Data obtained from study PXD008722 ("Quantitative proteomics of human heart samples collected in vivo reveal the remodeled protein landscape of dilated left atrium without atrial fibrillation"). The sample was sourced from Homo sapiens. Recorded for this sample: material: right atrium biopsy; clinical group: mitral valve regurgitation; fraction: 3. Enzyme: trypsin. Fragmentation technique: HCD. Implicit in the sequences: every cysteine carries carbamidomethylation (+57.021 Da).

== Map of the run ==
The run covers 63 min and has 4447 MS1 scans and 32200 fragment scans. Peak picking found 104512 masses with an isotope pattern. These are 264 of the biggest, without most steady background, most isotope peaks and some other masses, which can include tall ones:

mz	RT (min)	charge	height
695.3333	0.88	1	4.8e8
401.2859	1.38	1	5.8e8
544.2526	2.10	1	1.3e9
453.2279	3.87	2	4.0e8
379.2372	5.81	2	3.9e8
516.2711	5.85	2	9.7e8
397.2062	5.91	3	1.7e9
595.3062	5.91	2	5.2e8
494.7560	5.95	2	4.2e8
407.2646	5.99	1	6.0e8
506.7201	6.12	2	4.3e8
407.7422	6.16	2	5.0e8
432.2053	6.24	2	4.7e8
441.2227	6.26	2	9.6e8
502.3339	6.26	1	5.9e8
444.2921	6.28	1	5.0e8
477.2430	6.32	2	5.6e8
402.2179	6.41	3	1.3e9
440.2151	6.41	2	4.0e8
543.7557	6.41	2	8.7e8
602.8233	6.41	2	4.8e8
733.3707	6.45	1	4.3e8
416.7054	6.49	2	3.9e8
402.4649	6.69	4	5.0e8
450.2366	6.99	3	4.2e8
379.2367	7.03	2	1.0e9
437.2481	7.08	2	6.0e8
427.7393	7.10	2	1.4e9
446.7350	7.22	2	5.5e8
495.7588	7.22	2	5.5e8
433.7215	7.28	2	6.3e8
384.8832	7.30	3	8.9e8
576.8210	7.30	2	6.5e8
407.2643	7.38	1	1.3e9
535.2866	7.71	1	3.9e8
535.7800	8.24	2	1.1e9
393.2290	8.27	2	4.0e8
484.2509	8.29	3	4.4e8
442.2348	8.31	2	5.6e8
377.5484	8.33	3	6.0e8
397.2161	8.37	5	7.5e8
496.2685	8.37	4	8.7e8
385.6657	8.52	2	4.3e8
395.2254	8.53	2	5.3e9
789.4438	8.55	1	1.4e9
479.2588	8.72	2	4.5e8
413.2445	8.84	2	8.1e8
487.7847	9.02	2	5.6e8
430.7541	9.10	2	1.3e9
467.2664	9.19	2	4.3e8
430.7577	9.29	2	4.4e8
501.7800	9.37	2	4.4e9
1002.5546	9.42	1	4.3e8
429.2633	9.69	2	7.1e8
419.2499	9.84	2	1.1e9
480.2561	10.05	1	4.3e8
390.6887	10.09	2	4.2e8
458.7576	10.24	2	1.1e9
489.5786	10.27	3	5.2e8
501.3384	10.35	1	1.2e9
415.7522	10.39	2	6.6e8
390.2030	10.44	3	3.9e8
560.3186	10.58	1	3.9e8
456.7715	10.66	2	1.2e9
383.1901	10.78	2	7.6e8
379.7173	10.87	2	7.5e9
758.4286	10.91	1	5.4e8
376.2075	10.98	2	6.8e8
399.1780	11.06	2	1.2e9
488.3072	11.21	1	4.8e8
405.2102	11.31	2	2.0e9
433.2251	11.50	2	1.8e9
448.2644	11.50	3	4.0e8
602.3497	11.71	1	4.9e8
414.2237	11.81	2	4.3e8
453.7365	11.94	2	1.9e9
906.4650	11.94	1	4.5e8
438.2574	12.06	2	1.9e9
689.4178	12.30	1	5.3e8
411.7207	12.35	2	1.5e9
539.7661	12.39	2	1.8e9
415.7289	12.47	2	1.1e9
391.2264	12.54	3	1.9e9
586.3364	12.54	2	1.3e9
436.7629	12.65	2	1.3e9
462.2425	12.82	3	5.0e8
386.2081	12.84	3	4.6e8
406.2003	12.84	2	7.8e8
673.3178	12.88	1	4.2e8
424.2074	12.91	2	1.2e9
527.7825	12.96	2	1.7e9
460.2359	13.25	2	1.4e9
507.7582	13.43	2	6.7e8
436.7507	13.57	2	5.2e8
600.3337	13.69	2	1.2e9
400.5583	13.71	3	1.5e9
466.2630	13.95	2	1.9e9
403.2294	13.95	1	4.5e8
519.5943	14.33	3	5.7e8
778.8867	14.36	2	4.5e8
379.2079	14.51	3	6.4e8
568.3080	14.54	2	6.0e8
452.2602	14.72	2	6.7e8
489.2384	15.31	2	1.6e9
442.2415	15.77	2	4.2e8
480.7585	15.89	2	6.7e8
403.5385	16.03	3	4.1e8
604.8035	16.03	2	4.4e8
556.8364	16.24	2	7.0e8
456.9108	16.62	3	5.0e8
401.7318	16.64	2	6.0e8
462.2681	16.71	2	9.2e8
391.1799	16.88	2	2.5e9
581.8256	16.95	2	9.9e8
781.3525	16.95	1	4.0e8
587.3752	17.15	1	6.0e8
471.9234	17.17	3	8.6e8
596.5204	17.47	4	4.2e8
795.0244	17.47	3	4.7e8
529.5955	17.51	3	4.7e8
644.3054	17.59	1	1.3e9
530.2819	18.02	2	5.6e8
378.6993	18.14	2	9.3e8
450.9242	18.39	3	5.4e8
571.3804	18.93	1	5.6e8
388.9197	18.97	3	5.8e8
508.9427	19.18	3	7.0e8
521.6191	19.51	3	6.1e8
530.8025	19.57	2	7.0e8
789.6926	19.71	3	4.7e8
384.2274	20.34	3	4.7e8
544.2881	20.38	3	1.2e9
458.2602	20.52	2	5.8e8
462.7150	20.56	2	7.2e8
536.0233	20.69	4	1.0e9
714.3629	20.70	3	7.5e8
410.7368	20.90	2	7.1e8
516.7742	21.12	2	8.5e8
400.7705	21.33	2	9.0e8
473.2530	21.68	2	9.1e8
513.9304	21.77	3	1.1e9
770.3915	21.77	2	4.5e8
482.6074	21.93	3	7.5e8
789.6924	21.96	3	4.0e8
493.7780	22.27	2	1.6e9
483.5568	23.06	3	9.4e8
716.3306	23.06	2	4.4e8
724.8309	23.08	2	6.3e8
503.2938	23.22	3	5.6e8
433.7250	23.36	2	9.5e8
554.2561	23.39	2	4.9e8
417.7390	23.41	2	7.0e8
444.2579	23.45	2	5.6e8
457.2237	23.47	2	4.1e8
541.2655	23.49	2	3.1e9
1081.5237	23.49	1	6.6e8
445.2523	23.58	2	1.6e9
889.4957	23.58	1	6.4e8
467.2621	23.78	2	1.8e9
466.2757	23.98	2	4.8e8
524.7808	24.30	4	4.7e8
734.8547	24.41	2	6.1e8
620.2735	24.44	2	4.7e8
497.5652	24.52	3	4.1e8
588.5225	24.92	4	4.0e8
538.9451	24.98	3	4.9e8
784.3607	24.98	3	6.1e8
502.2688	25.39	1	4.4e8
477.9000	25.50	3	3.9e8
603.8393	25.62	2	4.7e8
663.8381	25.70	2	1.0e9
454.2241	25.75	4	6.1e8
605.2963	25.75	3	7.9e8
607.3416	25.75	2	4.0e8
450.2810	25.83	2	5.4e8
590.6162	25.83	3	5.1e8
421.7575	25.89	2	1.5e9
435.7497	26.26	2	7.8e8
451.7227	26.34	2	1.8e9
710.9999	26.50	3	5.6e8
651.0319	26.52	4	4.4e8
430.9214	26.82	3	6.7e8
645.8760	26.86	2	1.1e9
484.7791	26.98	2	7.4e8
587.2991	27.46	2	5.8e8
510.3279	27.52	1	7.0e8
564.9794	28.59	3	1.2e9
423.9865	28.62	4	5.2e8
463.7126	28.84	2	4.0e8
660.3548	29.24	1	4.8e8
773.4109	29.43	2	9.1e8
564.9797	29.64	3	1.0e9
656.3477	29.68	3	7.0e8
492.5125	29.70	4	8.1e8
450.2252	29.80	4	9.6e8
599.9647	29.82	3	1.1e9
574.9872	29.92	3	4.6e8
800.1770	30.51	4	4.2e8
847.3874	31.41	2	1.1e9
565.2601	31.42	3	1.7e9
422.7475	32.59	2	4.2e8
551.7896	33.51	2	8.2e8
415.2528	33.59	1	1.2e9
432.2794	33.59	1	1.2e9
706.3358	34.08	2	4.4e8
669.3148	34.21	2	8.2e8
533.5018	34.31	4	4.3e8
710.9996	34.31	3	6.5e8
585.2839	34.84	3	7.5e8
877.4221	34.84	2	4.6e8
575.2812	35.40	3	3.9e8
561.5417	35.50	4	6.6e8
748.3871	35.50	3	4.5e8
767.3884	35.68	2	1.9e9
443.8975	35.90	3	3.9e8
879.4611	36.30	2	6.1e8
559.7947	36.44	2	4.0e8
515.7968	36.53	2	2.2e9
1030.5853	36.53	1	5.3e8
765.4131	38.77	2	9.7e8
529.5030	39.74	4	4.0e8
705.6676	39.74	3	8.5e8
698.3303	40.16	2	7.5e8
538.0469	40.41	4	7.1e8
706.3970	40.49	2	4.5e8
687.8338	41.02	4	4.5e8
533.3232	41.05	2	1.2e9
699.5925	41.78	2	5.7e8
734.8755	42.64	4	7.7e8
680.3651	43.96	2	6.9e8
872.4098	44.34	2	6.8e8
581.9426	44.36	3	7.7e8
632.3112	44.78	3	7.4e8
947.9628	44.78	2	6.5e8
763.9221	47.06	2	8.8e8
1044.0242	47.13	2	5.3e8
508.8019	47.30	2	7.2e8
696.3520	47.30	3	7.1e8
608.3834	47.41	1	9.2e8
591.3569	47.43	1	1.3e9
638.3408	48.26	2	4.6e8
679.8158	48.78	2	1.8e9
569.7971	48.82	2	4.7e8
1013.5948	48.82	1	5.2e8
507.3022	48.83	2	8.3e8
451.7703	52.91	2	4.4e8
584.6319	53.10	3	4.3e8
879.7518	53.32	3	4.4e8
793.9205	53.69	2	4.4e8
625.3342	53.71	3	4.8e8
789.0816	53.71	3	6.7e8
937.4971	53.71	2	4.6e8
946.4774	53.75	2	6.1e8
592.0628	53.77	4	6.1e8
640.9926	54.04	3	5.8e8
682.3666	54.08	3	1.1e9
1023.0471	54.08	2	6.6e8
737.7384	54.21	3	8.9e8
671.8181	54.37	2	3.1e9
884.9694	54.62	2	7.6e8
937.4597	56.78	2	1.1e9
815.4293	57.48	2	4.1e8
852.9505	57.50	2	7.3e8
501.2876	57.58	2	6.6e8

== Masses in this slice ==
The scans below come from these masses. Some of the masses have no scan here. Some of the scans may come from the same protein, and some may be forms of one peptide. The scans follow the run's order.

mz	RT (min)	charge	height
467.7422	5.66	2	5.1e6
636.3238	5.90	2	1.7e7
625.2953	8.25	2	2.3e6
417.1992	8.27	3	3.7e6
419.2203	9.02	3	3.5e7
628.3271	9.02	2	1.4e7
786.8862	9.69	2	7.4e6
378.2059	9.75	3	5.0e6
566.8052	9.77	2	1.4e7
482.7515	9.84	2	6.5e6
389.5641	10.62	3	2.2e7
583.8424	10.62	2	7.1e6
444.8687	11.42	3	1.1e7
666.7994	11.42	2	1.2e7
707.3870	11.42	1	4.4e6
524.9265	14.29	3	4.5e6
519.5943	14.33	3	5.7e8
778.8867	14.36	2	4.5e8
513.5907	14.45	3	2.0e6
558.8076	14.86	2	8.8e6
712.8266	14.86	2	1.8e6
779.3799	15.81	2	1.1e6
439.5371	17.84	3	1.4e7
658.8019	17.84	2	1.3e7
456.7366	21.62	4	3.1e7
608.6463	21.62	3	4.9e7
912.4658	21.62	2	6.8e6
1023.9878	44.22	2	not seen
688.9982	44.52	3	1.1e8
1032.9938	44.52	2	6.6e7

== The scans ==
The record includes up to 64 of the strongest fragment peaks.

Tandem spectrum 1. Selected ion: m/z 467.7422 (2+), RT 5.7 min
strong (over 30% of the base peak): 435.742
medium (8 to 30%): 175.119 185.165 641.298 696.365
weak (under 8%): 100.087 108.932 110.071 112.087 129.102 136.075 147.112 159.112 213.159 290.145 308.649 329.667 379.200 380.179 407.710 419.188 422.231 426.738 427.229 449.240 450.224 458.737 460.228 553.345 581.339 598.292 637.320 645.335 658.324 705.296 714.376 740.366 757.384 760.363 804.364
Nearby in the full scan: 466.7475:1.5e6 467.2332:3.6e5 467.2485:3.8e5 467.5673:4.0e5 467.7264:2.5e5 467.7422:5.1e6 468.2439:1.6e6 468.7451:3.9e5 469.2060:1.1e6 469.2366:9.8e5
Fragment matches: 112.087 (immonium R-17) | 175.119 (y1) | 185.165 (a2) | 213.159 (b2) | 290.145 (y2) | 419.188 (y3) | 435.742 (parent-64(2+)) | 458.737 (parent-18(2+)) | 581.339 (b5-64) | 645.335 (b5) | 658.324 (y5-64) | 696.365 (b6-64) | 705.296 (y5-17) | 760.363 (b6) | 804.364 (y6-17)
Peptide candidates:
  IVM(+15.99)REDR (confidence 99%)
From: Coagulation factor XIII A chain (F13A1, P00488)

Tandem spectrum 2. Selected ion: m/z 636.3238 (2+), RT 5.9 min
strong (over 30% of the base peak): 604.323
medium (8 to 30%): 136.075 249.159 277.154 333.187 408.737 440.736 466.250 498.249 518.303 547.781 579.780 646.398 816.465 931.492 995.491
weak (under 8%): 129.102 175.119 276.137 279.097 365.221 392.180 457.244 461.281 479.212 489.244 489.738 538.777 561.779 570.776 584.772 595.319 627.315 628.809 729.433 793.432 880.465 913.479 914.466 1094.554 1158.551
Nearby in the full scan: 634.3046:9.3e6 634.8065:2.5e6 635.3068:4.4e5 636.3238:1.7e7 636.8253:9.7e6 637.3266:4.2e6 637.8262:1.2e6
Fragment matches: 136.075 (immonium Y) | 175.119 (y1) | 249.159 (a2) | 276.137 (internal M(+15.99)K) | 277.154 (b2) | 279.097 (internal YD) | 333.187 (y3) | 392.180 (b3) | 408.737 (y8-64(2+)) | 440.736 (y8(2+)) | 461.281 (y4) | 466.250 (y9-64(2+)) | 479.212 (b4) | 489.244 (y9-18(2+)) | 489.738 (b9-18(2+)) | 498.249 (y9(2+)) | 518.303 (y5) | 547.781 (y10-64(2+)) | 570.776 (y10-18(2+)) | 579.780 (y10(2+)) | 604.323 (parent-64(2+)) | 627.315 (parent-18(2+)) | 646.398 (y6) | 729.433 (y7-64) | 793.432 (y7) | 816.465 (y8-64) | 880.465 (y8) | 931.492 (y9-64) | 995.491 (y9) | 1094.554 (y10-64) | 1158.551 (y10)
Peptide candidates:
  LYDSM(+15.99)KGKGTR (confidence 99%)
From: Annexin A2 (ANXA2, P07355) (or a close relative)

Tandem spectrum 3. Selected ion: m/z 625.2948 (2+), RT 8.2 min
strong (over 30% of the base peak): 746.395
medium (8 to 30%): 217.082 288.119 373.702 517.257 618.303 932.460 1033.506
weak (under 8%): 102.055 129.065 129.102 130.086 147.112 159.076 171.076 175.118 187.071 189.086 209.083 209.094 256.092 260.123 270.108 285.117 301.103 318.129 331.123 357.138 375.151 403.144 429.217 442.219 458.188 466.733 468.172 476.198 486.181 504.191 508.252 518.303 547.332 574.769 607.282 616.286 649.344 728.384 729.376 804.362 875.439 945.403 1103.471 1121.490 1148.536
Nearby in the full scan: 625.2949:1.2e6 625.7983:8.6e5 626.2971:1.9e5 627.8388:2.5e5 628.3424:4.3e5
Fragment matches: 102.055 (immonium E) | 129.102 (y1-18) | 130.086 (y1-17) | 147.112 (y1) | 159.076 (internal TG) | 187.071 (internal GE) | 189.086 (a2) | 217.082 (b2) | 270.108 (internal TGE-18) | 288.119 (internal TGE) | 318.129 (b3) | 357.138 (b4-18) | 373.702 (y7(2+)) | 375.151 (b4) | 403.144 (internal DTGE) | 429.217 (y8-18(2+)) | 442.219 (internal PMGR) | 466.733 (y9(2+)) | 476.198 (a5) | 486.181 (b5-18) | 504.191 (b5) | 508.252 (y10-18(2+)) | 517.257 (y10(2+)) | 518.303 (y5) | 574.769 (y11(2+)) | 616.286 (parent-18(2+)) | 649.344 (y6) | 728.384 (y7-18) | 729.376 (y7-17) | 746.395 (y7) | 875.439 (y8) | 932.460 (y9) | 945.403 (b9) | 1033.506 (y10) | 1103.471 (b11) | 1148.536 (y11)
Peptide candidates:
  TDTGEPMGRGTK (confidence 99%)
From: Heat shock protein HSP 90-alpha (HSP90AA1, P07900)

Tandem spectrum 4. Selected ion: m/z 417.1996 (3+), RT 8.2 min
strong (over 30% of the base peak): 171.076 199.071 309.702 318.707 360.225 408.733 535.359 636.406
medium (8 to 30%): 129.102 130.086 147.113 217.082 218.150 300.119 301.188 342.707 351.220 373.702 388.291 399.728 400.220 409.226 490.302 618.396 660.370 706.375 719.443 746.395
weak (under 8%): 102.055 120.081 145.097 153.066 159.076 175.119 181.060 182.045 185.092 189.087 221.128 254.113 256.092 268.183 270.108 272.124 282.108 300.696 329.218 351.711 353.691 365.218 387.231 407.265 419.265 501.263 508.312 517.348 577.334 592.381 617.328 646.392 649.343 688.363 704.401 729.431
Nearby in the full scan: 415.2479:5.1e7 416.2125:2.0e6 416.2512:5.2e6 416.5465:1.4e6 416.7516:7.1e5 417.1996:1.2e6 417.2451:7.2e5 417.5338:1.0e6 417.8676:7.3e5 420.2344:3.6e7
Same neutral mass as scan 3, at another charge and at about the same time. Recurring here: scan 3's b2, y1, y6, y7 and y7(2+).
Fragment matches: 102.055 (immonium E) | 129.102 (y1-18) | 130.086 (y1-17) | 147.113 (y1) | 189.087 (a2) | 199.071 (b2-18) | 217.082 (b2) | 300.119 (b3-18) | 373.702 (y7(2+)) | 649.343 (y6) | 746.395 (y7)
Peptide candidates:
  TDTGEPMGRGTK (confidence 90%)
From: Heat shock protein HSP 90-alpha (HSP90AA1, P07900)

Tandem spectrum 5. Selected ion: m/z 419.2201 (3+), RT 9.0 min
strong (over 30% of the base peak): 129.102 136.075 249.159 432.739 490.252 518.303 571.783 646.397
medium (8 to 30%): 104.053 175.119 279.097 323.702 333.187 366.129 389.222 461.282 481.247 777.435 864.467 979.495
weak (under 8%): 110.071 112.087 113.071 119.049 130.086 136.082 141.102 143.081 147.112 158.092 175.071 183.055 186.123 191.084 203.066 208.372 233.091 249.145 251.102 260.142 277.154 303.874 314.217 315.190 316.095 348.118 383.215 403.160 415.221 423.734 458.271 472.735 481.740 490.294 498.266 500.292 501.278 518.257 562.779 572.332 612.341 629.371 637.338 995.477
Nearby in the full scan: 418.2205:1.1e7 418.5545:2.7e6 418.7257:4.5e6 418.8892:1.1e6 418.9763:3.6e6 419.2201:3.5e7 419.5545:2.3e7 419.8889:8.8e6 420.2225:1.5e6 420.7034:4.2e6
Relative to scan 2, this peptide measures about 15.99 Da lighter. The peaks in common include scan 2's b2, y1, y3, y4, y5 and y6. Moved by the same mass, divided by the ion's charge: that scan's y7 to 777.435, y8 to 864.467, y8(2+) to 432.739, y9 to 979.495, y9(2+) to 490.252.
Fragment matches: 104.053 (immonium M) | 112.087 (immonium R-17) | 136.075 (immonium Y) | 158.092 (y1-17) | 175.071 (internal DS-28) | 175.119 (y1) | 186.123 (internal KG) | 203.066 (internal DS) | 249.159 (a2) | 251.102 (internal YD-28) | 260.142 (internal MK) | 277.154 (b2) | 279.097 (internal YD) | 314.217 (internal KGK) | 315.190 (y6-17(2+)) | 323.702 (y6(2+)) | 333.187 (y3) | 348.118 (internal YDS-18) | 366.129 (internal YDS) | 389.222 (y7(2+)) | 423.734 (y8-18(2+)) | 432.739 (y8(2+)) | 461.282 (y4) | 481.247 (y9-18(2+)) | 481.740 (b9-18(2+)) | 490.252 (y9(2+)) | 500.292 (y5-18) | 501.278 (y5-17) | 518.303 (y5) | 562.779 (y10-18(2+)) | 571.783 (y10(2+)) | 629.371 (y6-17) | 646.397 (y6) | 777.435 (y7) | 864.467 (y8) | 979.495 (y9)
Peptide candidates:
  LYDSMKGKGTR (confidence 99%)
From: Annexin A2 (ANXA2, P07355) (or a close relative)

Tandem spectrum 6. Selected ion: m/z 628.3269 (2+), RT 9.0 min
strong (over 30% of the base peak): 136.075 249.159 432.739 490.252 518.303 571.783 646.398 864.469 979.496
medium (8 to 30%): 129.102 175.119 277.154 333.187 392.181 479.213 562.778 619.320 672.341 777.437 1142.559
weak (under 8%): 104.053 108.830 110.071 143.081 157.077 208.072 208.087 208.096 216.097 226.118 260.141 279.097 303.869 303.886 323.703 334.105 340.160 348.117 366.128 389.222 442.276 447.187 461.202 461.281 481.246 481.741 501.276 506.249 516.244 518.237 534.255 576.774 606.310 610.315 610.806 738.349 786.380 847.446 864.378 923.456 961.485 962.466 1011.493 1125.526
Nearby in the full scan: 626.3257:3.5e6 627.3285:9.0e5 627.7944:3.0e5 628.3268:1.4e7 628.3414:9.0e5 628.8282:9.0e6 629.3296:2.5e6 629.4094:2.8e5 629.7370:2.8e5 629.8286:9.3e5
Same neutral mass as scan 5, in a different charge state and at about the same time. Recurring here: that scan's y6(2+), y7, y7(2+), y8, y8(2+), y9, y9(2+) and y10(2+).
Fragment matches: 104.053 (immonium M) | 136.075 (immonium Y) | 175.119 (y1) | 249.159 (a2) | 260.141 (internal MK) | 277.154 (b2) | 279.097 (internal YD) | 323.703 (y6(2+)) | 333.187 (y3) | 334.105 (internal DSM) | 348.117 (internal YDS-18) | 366.128 (internal YDS) | 389.222 (y7(2+)) | 392.181 (b3) | 432.739 (y8(2+)) | 461.202 (b4-18) | 461.281 (y4) | 479.213 (b4) | 481.246 (y9-18(2+)) | 481.741 (b9-18(2+)) | 490.252 (y9(2+)) | 501.276 (y5-17) | 518.303 (y5) | 562.778 (y10-18(2+)) | 571.783 (y10(2+)) | 619.320 (parent-18(2+)) | 646.398 (y6) | 738.349 (b6) | 777.437 (y7) | 847.446 (y8-17) | 864.469 (y8) | 923.456 (b8) | 961.485 (y9-18) | 962.466 (b9-18) | 979.496 (y9) | 1125.526 (y10-17) | 1142.559 (y10)
Peptide candidates:
  LYDSMKGKGTR (confidence 99%)
From: Annexin A2 (ANXA2, P07355) (or a close relative)

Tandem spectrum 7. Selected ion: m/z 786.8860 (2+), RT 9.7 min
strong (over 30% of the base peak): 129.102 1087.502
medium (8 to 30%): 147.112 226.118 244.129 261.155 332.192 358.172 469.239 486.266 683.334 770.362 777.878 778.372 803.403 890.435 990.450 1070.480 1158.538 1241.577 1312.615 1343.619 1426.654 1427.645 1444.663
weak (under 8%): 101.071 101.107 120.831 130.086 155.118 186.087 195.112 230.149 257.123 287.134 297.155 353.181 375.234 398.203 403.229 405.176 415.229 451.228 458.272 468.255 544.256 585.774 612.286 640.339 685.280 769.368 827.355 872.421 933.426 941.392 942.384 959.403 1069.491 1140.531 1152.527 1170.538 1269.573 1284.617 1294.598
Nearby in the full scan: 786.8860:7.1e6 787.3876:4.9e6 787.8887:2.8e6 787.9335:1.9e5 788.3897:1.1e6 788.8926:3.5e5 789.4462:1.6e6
Fragment matches: no assignments
Peptide candidates: not identified

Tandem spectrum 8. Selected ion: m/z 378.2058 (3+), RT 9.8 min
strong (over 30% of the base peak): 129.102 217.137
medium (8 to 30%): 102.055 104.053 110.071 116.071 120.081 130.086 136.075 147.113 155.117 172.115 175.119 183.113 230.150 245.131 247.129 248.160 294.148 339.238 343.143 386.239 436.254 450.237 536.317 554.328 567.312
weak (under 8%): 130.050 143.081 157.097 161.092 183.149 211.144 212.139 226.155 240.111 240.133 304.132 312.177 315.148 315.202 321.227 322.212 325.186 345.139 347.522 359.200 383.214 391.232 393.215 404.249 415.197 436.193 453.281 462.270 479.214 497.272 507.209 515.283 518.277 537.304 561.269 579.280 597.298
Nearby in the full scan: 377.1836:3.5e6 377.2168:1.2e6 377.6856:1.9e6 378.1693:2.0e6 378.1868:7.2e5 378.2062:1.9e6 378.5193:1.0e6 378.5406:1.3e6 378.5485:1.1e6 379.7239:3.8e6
Fragment matches: 102.055 (immonium E) | 104.053 (immonium M) | 129.102 (y1-18) | 130.086 (y1-17) | 147.113 (y1) | 226.155 (b2) | 230.150 (y2-64) | 294.148 (y2) | 304.132 (internal GVM(+15.99)) | 321.227 (b3-18) | 322.212 (b3-17) | 325.186 (internal PLN) | 339.238 (b3) | 345.139 (internal NTE) | 386.239 (y4-64) | 393.215 (y3) | 436.254 (b4-17) | 450.237 (y4) | 453.281 (b4) | 515.283 (y5-64) | 536.317 (b5-18) | 537.304 (b5-17) | 554.328 (b5) | 561.269 (y5-18) | 579.280 (y5)
Peptide candidates:
  KPLNTEGVM(+15.99)K (confidence 99%)
From: Coagulation factor XIII A chain (F13A1, P00488)

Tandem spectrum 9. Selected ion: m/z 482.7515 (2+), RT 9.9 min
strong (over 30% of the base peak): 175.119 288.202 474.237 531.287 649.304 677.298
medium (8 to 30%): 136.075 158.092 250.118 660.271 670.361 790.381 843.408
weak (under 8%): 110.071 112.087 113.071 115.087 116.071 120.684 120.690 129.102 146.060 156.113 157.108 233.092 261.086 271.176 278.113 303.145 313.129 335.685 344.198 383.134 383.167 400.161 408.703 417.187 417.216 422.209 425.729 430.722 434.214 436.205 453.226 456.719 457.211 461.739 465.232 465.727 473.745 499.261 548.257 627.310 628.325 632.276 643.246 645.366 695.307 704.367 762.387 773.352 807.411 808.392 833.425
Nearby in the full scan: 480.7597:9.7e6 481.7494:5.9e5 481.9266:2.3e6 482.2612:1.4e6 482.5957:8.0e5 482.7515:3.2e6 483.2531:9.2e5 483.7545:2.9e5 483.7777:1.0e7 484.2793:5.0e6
Fragment matches: 112.087 (immonium R-17) | 136.075 (immonium Y) | 157.108 (y1-18) | 158.092 (y1-17) | 175.119 (y1) | 250.118 (internal YN-28) | 271.176 (y2-17) | 278.113 (internal YN) | 288.202 (y2) | 383.167 (b3-17) | 473.745 (parent-18(2+)) | 474.237 (parent-17(2+)) | 649.304 (a5) | 660.271 (b5-17) | 677.298 (b5) | 762.387 (a6) | 773.352 (b6-17) | 790.381 (b6) | 808.392 (y6)
Peptide candidates:
  RNEYNLR (confidence 70%)
  anything else (confidence 30%)
From: Ninein (NIN, Q8N4C6), if the peptide is right

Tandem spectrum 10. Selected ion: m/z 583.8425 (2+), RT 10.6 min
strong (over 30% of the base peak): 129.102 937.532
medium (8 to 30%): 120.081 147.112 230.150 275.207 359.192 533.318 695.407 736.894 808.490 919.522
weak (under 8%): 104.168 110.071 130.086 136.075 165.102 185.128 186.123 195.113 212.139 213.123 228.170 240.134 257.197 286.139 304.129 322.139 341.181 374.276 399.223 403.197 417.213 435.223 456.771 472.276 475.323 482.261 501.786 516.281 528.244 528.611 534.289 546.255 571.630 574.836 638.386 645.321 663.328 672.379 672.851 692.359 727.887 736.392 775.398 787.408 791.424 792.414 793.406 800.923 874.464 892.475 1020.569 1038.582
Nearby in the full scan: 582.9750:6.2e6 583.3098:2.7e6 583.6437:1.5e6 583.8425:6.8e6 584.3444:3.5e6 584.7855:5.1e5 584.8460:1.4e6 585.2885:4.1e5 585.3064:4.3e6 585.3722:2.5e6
Fragment matches: 129.102 (y1-18) | 130.086 (y1-17) | 136.075 (immonium Y) | 147.112 (y1) | 212.139 (b2-18) | 213.123 (b2-17) | 228.170 (internal VK) | 230.150 (b2) | 257.197 (y2-18) | 275.207 (y2) | 304.129 (internal GYT-18) | 322.139 (internal GYT) | 341.181 (b3-18) | 359.192 (b3) | 374.276 (y3) | 435.223 (internal LGYT) | 472.276 (b4) | 475.323 (y4) | 501.786 (b9-18(2+)) | 533.318 (y9(2+)) | 574.836 (parent-18(2+)) | 638.386 (y5) | 692.359 (b6) | 695.407 (y6) | 775.398 (b7-18) | 793.406 (b7) | 808.490 (y7) | 874.464 (b8-18) | 892.475 (b8) | 919.522 (y8-18) | 937.532 (y8) | 1020.569 (b9)
Peptide candidates:
  TKELGYTVKK (confidence 99%)
From: Alpha-2-macroglobulin receptor-associated protein (LRPAP1, P30533)

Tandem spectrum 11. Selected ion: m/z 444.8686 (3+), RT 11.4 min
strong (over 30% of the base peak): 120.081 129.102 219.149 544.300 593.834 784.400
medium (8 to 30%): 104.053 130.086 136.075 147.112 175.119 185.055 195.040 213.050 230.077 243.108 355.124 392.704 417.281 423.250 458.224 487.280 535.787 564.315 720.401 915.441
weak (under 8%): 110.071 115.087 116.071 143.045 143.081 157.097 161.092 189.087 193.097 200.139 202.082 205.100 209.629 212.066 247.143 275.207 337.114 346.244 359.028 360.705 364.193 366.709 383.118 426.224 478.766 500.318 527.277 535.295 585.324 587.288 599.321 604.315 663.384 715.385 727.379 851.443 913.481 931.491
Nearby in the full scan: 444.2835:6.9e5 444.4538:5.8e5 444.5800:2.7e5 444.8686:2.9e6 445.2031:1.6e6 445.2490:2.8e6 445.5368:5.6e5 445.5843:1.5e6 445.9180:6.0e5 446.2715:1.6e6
Fragment matches: 104.053 (immonium M) | 129.102 (y1-18) | 130.086 (y1-17) | 136.075 (immonium Y) | 147.112 (y1) | 202.082 (a2) | 212.066 (b2-18) | 213.050 (b2-17) | 230.077 (b2) | 275.207 (y2) | 346.244 (y3) | 360.705 (y7-64(2+)) | 364.193 (y6(2+)) | 392.704 (y7(2+)) | 417.281 (y4) | 426.224 (y8-64(2+)) | 458.224 (y8(2+)) | 500.318 (y5-64) | 564.315 (y5) | 663.384 (y6-64) | 720.401 (y7-64) | 727.379 (y6) | 784.400 (y7) | 851.443 (y8-64) | 915.441 (y8)
Peptide candidates:
  DNSTMGYM(+15.99)AAKK (confidence 99%)
From: Heat shock protein HSP 90-alpha (HSP90AA1, P07900)

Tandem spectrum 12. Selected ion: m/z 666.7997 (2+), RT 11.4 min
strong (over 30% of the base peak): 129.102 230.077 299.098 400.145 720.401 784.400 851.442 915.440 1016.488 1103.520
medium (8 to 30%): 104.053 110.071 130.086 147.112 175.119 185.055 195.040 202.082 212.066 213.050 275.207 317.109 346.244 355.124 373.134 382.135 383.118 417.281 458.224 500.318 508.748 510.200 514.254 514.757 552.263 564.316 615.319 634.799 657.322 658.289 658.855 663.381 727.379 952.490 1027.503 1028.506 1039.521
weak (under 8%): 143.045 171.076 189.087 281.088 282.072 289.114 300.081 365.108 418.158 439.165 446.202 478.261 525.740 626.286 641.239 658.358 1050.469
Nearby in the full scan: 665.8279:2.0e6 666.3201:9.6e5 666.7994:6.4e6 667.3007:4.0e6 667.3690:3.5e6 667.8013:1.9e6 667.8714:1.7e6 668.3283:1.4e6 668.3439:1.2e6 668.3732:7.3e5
Same neutral mass as scan 11, in a different charge state and at about the same time. The peaks in common include scan 11's y2, y3, y4, y5, y6, y7, y8 and y8(2+).
Fragment matches: 104.053 (immonium M) | 129.102 (y1-18) | 130.086 (y1-17) | 147.112 (y1) | 171.076 (internal ST-18) | 189.087 (internal ST) | 202.082 (a2) | 212.066 (b2-18) | 213.050 (b2-17) | 230.077 (b2) | 275.207 (y2) | 289.114 (a3) | 299.098 (b3-18) | 300.081 (b3-17) | 317.109 (b3) | 346.244 (y3) | 400.145 (b4-18) | 417.281 (y4) | 418.158 (b4) | 439.165 (internal GYM(+15.99)A) | 458.224 (y8(2+)) | 500.318 (y5-64) | 508.748 (y9(2+)) | 552.263 (y10(2+)) | 564.316 (y5) | 634.799 (parent-64(2+)) | 658.289 (parent-17(2+)) | 663.381 (y6-64) | 720.401 (y7-64) | 727.379 (y6) | 784.400 (y7) | 851.442 (y8-64) | 915.440 (y8) | 952.490 (y9-64) | 1016.488 (y9) | 1039.521 (y10-64) | 1103.520 (y10)
Peptide candidates:
  DNSTMGYM(+15.99)AAKK (confidence 99%)
From: Heat shock protein HSP 90-alpha (HSP90AA1, P07900)

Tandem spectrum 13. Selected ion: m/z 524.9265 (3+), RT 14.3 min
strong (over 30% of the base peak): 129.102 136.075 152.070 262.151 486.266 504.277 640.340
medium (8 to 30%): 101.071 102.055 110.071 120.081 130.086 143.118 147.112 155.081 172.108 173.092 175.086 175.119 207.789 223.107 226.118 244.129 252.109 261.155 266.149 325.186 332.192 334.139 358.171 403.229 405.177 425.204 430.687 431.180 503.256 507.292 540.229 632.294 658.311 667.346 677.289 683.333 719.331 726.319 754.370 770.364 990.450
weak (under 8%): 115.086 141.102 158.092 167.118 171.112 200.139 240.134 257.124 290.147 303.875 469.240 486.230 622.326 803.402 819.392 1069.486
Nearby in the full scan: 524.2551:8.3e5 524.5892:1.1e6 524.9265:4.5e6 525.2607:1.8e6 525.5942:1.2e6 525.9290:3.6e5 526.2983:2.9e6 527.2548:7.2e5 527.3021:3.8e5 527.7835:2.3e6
Fragment matches: no assignments
Peptide candidates: no confident match

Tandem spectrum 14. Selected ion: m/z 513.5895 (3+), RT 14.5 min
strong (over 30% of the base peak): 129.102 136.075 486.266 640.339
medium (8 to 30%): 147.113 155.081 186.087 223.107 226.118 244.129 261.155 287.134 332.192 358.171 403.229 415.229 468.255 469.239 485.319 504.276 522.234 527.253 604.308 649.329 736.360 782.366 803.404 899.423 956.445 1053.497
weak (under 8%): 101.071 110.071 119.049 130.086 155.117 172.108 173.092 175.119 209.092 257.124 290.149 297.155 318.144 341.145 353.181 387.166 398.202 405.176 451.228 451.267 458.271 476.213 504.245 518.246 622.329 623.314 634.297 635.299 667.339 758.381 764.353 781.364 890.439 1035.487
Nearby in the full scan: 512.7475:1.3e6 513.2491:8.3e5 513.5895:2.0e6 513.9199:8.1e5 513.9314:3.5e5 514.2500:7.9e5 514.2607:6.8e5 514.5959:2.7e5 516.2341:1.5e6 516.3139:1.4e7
Fragment matches: 101.071 (immonium Q) | 129.102 (y1-18) | 130.086 (y1-17) | 136.075 (immonium Y) | 147.113 (y1) | 155.081 (internal PG) | 173.092 (internal TA) | 186.087 (internal GQ) | 226.118 (internal APG) | 244.129 (y2-17) | 257.124 (internal GQA) | 261.155 (y2) | 287.134 (internal TGQ) | 297.155 (internal QAP) | 318.144 (internal PGY) | 332.192 (y3) | 358.171 (internal TGQA) | 387.166 (internal PGYS(-18.01)) | 398.202 (b4-17) | 403.229 (y4) | 405.176 (internal S(-18.01)YTA) | 415.229 (b4) | 458.271 (a5) | 468.255 (b5-18) | 469.239 (b5-17) | 486.266 (b5) | 504.276 (y5) | 518.246 (b10(2+)) | 527.253 (y10(2+)) | 622.329 (b7-18) | 623.314 (b7-17) | 640.339 (b7) | 649.329 (y6-18) | 667.339 (y6) | 736.360 (y7) | 803.404 (b8) | 899.423 (y8) | 956.445 (y9) | 1035.487 (b10) | 1053.497 (y10)
Peptide candidates:
  KTGQAPGYS(-18.01)YTAANK (confidence 80%)
  anything else (confidence 20%)
From: Cytochrome c (CYCS, P99999), if the peptide is right

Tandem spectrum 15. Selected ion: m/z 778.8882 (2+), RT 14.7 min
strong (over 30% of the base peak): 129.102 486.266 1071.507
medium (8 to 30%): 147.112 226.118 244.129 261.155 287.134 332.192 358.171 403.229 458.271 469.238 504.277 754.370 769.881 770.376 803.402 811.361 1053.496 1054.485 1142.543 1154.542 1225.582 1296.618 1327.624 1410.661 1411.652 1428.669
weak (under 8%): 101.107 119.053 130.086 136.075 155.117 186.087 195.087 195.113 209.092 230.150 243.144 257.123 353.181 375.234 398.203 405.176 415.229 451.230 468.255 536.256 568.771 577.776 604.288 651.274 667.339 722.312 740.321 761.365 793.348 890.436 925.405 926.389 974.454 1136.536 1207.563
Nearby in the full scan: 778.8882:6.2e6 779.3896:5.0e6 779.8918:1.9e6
Fragment matches: 101.107 (a1) | 129.102 (y1-18) | 130.086 (y1-17) | 136.075 (immonium Y) | 147.112 (y1) | 186.087 (internal GQ) | 226.118 (internal APG) | 230.150 (b2) | 243.144 (y2-18) | 244.129 (y2-17) | 257.123 (internal GQA) | 261.155 (y2) | 287.134 (internal TGQ) | 332.192 (y3) | 358.171 (internal TGQA) | 398.203 (b4-17) | 403.229 (y4) | 405.176 (internal PGYS) | 415.229 (b4) | 458.271 (a5) | 468.255 (b5-18) | 469.238 (b5-17) | 486.266 (b5) | 504.277 (y5) | 536.256 (y10(2+)) | 568.771 (b11-18(2+)) | 577.776 (b11(2+)) | 604.288 (b12-18(2+)) | 667.339 (y6) | 754.370 (y7) | 769.881 (parent-18(2+)) | 770.376 (parent-17(2+)) | 803.402 (b8) | 890.436 (b9) | 974.454 (y9) | 1053.496 (b10) | 1054.485 (y10-17) | 1071.507 (y10) | 1136.536 (b11-18) | 1142.543 (y11) | 1154.542 (b11) | 1207.563 (b12-18) | 1225.582 (b12) | 1296.618 (b13) | 1327.624 (y13) | 1410.661 (b14) | 1411.652 (y14-17) | 1428.669 (y14)
Peptide candidates:
  KTGQAPGYSYTAANK (confidence 99%)
From: Cytochrome c (CYCS, P99999)

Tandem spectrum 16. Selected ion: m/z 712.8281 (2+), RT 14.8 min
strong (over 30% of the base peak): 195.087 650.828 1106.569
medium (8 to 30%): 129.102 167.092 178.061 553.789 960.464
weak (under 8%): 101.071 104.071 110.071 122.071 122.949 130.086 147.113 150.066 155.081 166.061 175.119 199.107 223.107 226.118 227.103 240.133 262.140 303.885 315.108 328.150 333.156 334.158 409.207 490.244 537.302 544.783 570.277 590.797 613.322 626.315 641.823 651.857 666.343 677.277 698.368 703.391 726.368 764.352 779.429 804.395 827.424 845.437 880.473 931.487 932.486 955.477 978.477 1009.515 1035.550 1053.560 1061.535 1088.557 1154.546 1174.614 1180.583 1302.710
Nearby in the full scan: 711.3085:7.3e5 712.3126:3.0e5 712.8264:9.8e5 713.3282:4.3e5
Fragment matches: no assignments
Peptide candidates: not identified

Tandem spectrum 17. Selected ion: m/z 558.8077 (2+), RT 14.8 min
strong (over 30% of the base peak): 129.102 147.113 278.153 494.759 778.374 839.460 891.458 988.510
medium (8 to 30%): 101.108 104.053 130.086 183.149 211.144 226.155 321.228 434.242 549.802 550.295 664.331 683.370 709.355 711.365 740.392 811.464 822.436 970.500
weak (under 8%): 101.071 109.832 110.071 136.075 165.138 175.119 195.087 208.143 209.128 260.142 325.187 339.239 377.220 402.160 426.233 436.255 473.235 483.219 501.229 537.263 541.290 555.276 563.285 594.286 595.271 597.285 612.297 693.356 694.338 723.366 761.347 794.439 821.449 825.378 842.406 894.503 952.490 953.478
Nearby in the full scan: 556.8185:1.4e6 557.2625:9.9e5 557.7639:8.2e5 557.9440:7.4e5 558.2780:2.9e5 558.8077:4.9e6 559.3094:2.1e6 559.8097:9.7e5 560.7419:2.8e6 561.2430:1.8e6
Compared with scan 8, this peptide measures about 15.99 Da lighter. Shared peaks include that scan's b2, b3 and y1. Moved by the same mass: scan 8's y2 to 278.153, y3 to 377.220, y4 to 434.242, y5 to 563.285.
Fragment matches: 101.108 (a1) | 104.053 (immonium M) | 129.102 (y1-18) | 130.086 (y1-17) | 147.113 (y1) | 183.149 (internal PL-28) | 208.143 (b2-18) | 209.128 (b2-17) | 211.144 (internal PL) | 226.155 (b2) | 260.142 (y2-18) | 278.153 (y2) | 321.228 (b3-18) | 325.187 (internal PLN) | 339.239 (b3) | 377.220 (y3) | 402.160 (internal NTEG) | 426.233 (internal PLNT) | 434.242 (y4) | 436.255 (b4-17) | 494.759 (y9(2+)) | 549.802 (parent-18(2+)) | 550.295 (parent-17(2+)) | 555.276 (internal PLNTE) | 563.285 (y5) | 612.297 (internal PLNTEG) | 664.331 (y6) | 683.370 (b6) | 723.366 (b7-17) | 740.392 (b7) | 761.347 (y7-17) | 778.374 (y7) | 811.464 (a8) | 821.449 (b8-18) | 822.436 (b8-17) | 839.460 (b8) | 891.458 (y8) | 952.490 (b9-18) | 953.478 (b9-17) | 970.500 (b9) | 988.510 (y9)
Peptide candidates:
  KPLNTEGVMK (confidence 99%)
From: Coagulation factor XIII A chain (F13A1, P00488)

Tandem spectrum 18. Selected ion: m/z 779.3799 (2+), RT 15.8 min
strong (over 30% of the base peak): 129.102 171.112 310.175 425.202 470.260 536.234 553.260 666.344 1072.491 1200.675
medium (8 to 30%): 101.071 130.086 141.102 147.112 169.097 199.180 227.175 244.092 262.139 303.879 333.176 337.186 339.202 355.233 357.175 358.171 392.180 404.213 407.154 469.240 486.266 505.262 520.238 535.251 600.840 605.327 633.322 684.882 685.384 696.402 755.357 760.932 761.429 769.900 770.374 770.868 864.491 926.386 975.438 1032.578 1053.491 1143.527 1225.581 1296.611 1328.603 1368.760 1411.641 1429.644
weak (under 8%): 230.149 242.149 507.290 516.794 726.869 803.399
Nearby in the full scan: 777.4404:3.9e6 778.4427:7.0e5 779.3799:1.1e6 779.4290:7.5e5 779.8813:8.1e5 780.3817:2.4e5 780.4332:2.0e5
Against scan 15, the neutral mass is about 0.98 Da heavier. Recurring here: scan 15's b2, b5, b8, b10, b12, b13 and y1. Moved by the same mass: scan 15's b14 to 1411.641, y2 to 262.139, y3 to 333.176, y4 to 404.213, y5 to 505.262.
Fragment matches: 101.071 (immonium Q) | 129.102 (y1-18) | 130.086 (y1-17) | 147.112 (y1) | 230.149 (b2) | 262.139 (y2) | 333.176 (y3) | 358.171 (internal TGQA) | 404.213 (y4) | 469.240 (b5-17) | 486.266 (b5) | 505.262 (y5) | 755.357 (y7) | 770.374 (parent-18(2+)) | 770.868 (parent-17(2+)) | 803.399 (b8) | 975.438 (y9) | 1053.491 (b10) | 1072.491 (y10) | 1143.527 (y11) | 1225.581 (b12) | 1296.611 (b13) | 1328.603 (y13) | 1411.641 (b14) | 1429.644 (y14)
Peptide candidates:
  KTGQAPGYSYTAAN(+0.98)K (confidence 99%)
From: Cytochrome c (CYCS, P99999)

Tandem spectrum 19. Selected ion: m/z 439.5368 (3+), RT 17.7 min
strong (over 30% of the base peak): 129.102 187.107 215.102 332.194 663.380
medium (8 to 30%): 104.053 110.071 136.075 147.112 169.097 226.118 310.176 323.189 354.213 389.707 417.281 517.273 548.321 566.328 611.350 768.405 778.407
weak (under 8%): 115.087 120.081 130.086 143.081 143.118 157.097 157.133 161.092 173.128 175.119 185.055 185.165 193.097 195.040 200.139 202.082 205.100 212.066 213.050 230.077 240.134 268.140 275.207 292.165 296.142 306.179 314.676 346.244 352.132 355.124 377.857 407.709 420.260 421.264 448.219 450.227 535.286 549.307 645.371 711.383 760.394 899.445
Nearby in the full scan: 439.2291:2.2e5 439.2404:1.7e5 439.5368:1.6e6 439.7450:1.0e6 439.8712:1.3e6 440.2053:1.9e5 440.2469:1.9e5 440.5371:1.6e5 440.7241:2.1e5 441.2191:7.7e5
Relative to scan 11, the neutral mass is about 16.00 Da lighter. Recurring here: scan 11's b2, y1, y2, y3 and y4. Moved by the same mass, divided by the ion's charge: scan 11's y5 to 548.321, y6 to 711.383, y7 to 768.405, y8 to 899.445, y8(2+) to 450.227.
Fragment matches: 104.053 (immonium M) | 129.102 (y1-18) | 130.086 (y1-17) | 136.075 (immonium Y) | 147.112 (y1) | 202.082 (a2) | 212.066 (b2-18) | 213.050 (b2-17) | 230.077 (b2) | 275.207 (y2) | 346.244 (y3) | 417.281 (y4) | 450.227 (y8(2+)) | 548.321 (y5) | 711.383 (y6) | 768.405 (y7) | 899.445 (y8)
Peptide candidates:
  DNSTMGYMAAKK (confidence 99%)
From: Heat shock protein HSP 90-alpha (HSP90AA1, P07900)

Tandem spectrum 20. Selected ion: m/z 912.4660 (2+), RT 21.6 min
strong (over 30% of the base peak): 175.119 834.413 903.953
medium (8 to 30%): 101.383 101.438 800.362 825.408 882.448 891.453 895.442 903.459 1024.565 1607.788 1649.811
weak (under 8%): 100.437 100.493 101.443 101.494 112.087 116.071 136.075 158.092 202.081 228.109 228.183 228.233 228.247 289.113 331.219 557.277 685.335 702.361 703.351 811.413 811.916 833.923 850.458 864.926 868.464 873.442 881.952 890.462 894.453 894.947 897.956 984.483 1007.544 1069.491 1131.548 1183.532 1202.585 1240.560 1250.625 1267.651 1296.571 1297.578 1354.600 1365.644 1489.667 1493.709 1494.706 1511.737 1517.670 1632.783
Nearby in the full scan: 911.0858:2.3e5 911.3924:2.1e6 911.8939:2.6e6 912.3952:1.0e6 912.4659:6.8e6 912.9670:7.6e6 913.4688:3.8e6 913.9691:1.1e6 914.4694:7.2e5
Fragment matches: 112.087 (immonium R-17) | 136.075 (immonium Y) | 158.092 (y1-17) | 175.119 (y1) | 202.081 (b2) | 331.219 (y2) | 557.277 (b5) | 685.335 (b6) | 800.362 (b7) | 825.408 (b14(2+)) | 894.453 (y7-17) | 895.442 (b8-18) | 903.459 (parent-18(2+)) | 903.953 (parent-17(2+)) | 984.483 (b9) | 1007.544 (y8-17) | 1024.565 (y8) | 1131.548 (b10) | 1202.585 (b11) | 1250.625 (y10-17) | 1267.651 (y10) | 1365.644 (b12) | 1493.709 (b13) | 1494.706 (b13 isotope) | 1632.783 (b14-17) | 1649.811 (b14)
Peptide candidates:
  SNAQRQDIAFAYQRR (confidence 99%)
From: Annexin A2 (ANXA2, P07355)

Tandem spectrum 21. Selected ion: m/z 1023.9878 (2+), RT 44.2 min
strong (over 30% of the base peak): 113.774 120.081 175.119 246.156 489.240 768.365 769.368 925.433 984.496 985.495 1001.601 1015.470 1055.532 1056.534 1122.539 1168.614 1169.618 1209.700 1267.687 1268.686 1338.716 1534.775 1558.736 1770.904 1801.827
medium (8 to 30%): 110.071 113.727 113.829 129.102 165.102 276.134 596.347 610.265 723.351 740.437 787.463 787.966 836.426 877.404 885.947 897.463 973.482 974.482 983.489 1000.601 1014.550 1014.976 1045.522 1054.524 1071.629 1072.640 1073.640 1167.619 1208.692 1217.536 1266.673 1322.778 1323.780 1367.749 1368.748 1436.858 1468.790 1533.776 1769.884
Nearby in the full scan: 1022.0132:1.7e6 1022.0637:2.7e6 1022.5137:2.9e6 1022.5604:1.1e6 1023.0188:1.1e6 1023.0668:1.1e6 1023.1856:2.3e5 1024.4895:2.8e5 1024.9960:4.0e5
Fragment matches: 175.119 (y1) | 246.156 (y2) | 489.240 (y4) | 925.433 (b9) | 1014.976 (parent-18(2+)) | 1015.470 (parent-17(2+)) | 1122.539 (y9) | 1217.536 (b11) | 1558.736 (b14) | 1801.827 (b16)
Peptide candidates:
  RAEDGSVID(-18.01)YELIDQDAR (confidence 15%)
  RAED(-18.01)GSVIDYELIDQDAR (confidence 15%)
  anything else (confidence 70%)
From: Annexin A2 (ANXA2, P07355), if the peptide is right

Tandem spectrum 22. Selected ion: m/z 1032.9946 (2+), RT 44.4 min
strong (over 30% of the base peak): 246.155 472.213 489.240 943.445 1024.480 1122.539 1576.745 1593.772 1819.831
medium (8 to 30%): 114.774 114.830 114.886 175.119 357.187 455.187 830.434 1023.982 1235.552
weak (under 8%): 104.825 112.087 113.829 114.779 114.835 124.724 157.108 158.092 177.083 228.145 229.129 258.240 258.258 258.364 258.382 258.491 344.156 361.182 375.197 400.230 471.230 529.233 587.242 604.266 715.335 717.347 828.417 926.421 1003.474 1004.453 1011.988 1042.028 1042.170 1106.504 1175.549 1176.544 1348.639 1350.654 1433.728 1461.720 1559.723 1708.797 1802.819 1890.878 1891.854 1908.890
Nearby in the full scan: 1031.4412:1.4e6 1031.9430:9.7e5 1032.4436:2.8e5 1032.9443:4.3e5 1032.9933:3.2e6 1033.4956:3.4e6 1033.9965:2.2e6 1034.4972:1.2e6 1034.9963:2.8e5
Fragment matches: 112.087 (immonium R-17) | 157.108 (y1-18) | 158.092 (y1-17) | 175.119 (y1) | 228.145 (b2) | 229.129 (y2-17) | 246.155 (y2) | 344.156 (y3-17) | 357.187 (b3) | 361.182 (y3) | 455.187 (b4-17) | 471.230 (y4-18) | 472.213 (b4) | 489.240 (y4) | 529.233 (b5) | 587.242 (y5-17) | 604.266 (y5) | 715.335 (b7) | 717.347 (y6) | 828.417 (b8) | 830.434 (y7) | 926.421 (b9-17) | 943.445 (b9) | 1023.982 (parent-18(2+)) | 1024.480 (parent-17(2+)) | 1106.504 (b10) | 1122.539 (y9) | 1235.552 (b11) | 1348.639 (b12) | 1350.654 (y11) | 1433.728 (a13) | 1461.720 (b13) | 1559.723 (b14-17) | 1576.745 (b14) | 1593.772 (y14) | 1708.797 (y15) | 1819.831 (b16) | 1890.878 (b17) | 1891.854 (y17-17) | 1908.890 (y17)
Peptide candidates:
  RAEDGSVIDYELIDQDAR (confidence 99%)
From: Annexin A2 (ANXA2, P07355)

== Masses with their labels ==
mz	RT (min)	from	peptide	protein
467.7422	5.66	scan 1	IVM(+15.99)REDR	F13A1
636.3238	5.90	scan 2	LYDSM(+15.99)KGKGTR	ANXA2 (or a close relative)
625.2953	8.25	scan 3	TDTGEPMGRGTK	HSP90AA1
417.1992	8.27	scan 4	TDTGEPMGRGTK	HSP90AA1
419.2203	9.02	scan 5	LYDSMKGKGTR	ANXA2 (or a close relative)
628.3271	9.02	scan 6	LYDSMKGKGTR	ANXA2 (or a close relative)
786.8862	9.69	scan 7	unlabelled	-
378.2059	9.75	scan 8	KPLNTEGVM(+15.99)K	F13A1
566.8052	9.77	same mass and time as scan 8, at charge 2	KPLNTEGVM(+15.99)K	F13A1
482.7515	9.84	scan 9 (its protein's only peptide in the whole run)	RNEYNLR (uncertain)	NIN, if the peptide is right (rests on one peptide)
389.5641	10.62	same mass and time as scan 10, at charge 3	TKELGYTVKK	LRPAP1
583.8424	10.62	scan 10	TKELGYTVKK	LRPAP1
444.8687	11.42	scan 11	DNSTMGYM(+15.99)AAKK	HSP90AA1
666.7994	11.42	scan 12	DNSTMGYM(+15.99)AAKK	HSP90AA1
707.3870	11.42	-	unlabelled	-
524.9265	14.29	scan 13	unlabelled	-
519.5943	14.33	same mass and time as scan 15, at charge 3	KTGQAPGYSYTAANK	CYCS
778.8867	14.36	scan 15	KTGQAPGYSYTAANK	CYCS
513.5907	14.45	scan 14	KTGQAPGYS(-18.01)YTAANK (uncertain)	CYCS, if the peptide is right
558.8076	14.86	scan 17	KPLNTEGVMK	F13A1
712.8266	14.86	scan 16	unlabelled	-
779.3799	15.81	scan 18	KTGQAPGYSYTAAN(+0.98)K	CYCS
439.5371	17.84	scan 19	DNSTMGYMAAKK	HSP90AA1
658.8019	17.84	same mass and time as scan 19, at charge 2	DNSTMGYMAAKK	HSP90AA1
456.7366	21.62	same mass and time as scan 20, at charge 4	SNAQRQDIAFAYQRR	ANXA2
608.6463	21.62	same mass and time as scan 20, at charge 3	SNAQRQDIAFAYQRR	ANXA2
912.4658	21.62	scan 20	SNAQRQDIAFAYQRR	ANXA2
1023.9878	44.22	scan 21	RAEDGSVID(-18.01)YELIDQDAR (only a guess)	ANXA2, if the peptide is right
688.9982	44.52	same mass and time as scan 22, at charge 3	RAEDGSVIDYELIDQDAR	ANXA2
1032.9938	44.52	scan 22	RAEDGSVIDYELIDQDAR	ANXA2

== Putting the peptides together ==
- Scans 1, 8 and 17: 2 peptides of Coagulation factor XIII A chain (F13A1, P00488). These scans cover residues 135-141 and 505-514 of its 732 residues.
- Scans 2, 5, 6, 20 and 22: 3 peptides of Annexin A2 (ANXA2, P07355). These scans cover residues 64-78, 179-196 and 274-284 of its 339 residues. 1 of the peptides could also come from a close relative. Scan 21 may belong here too.
- Scans 3, 4, 11, 12 and 19: 2 peptides of Heat shock protein HSP 90-alpha (HSP90AA1, P07900). These scans cover residues 174-185 and 621-632 of its 732 residues.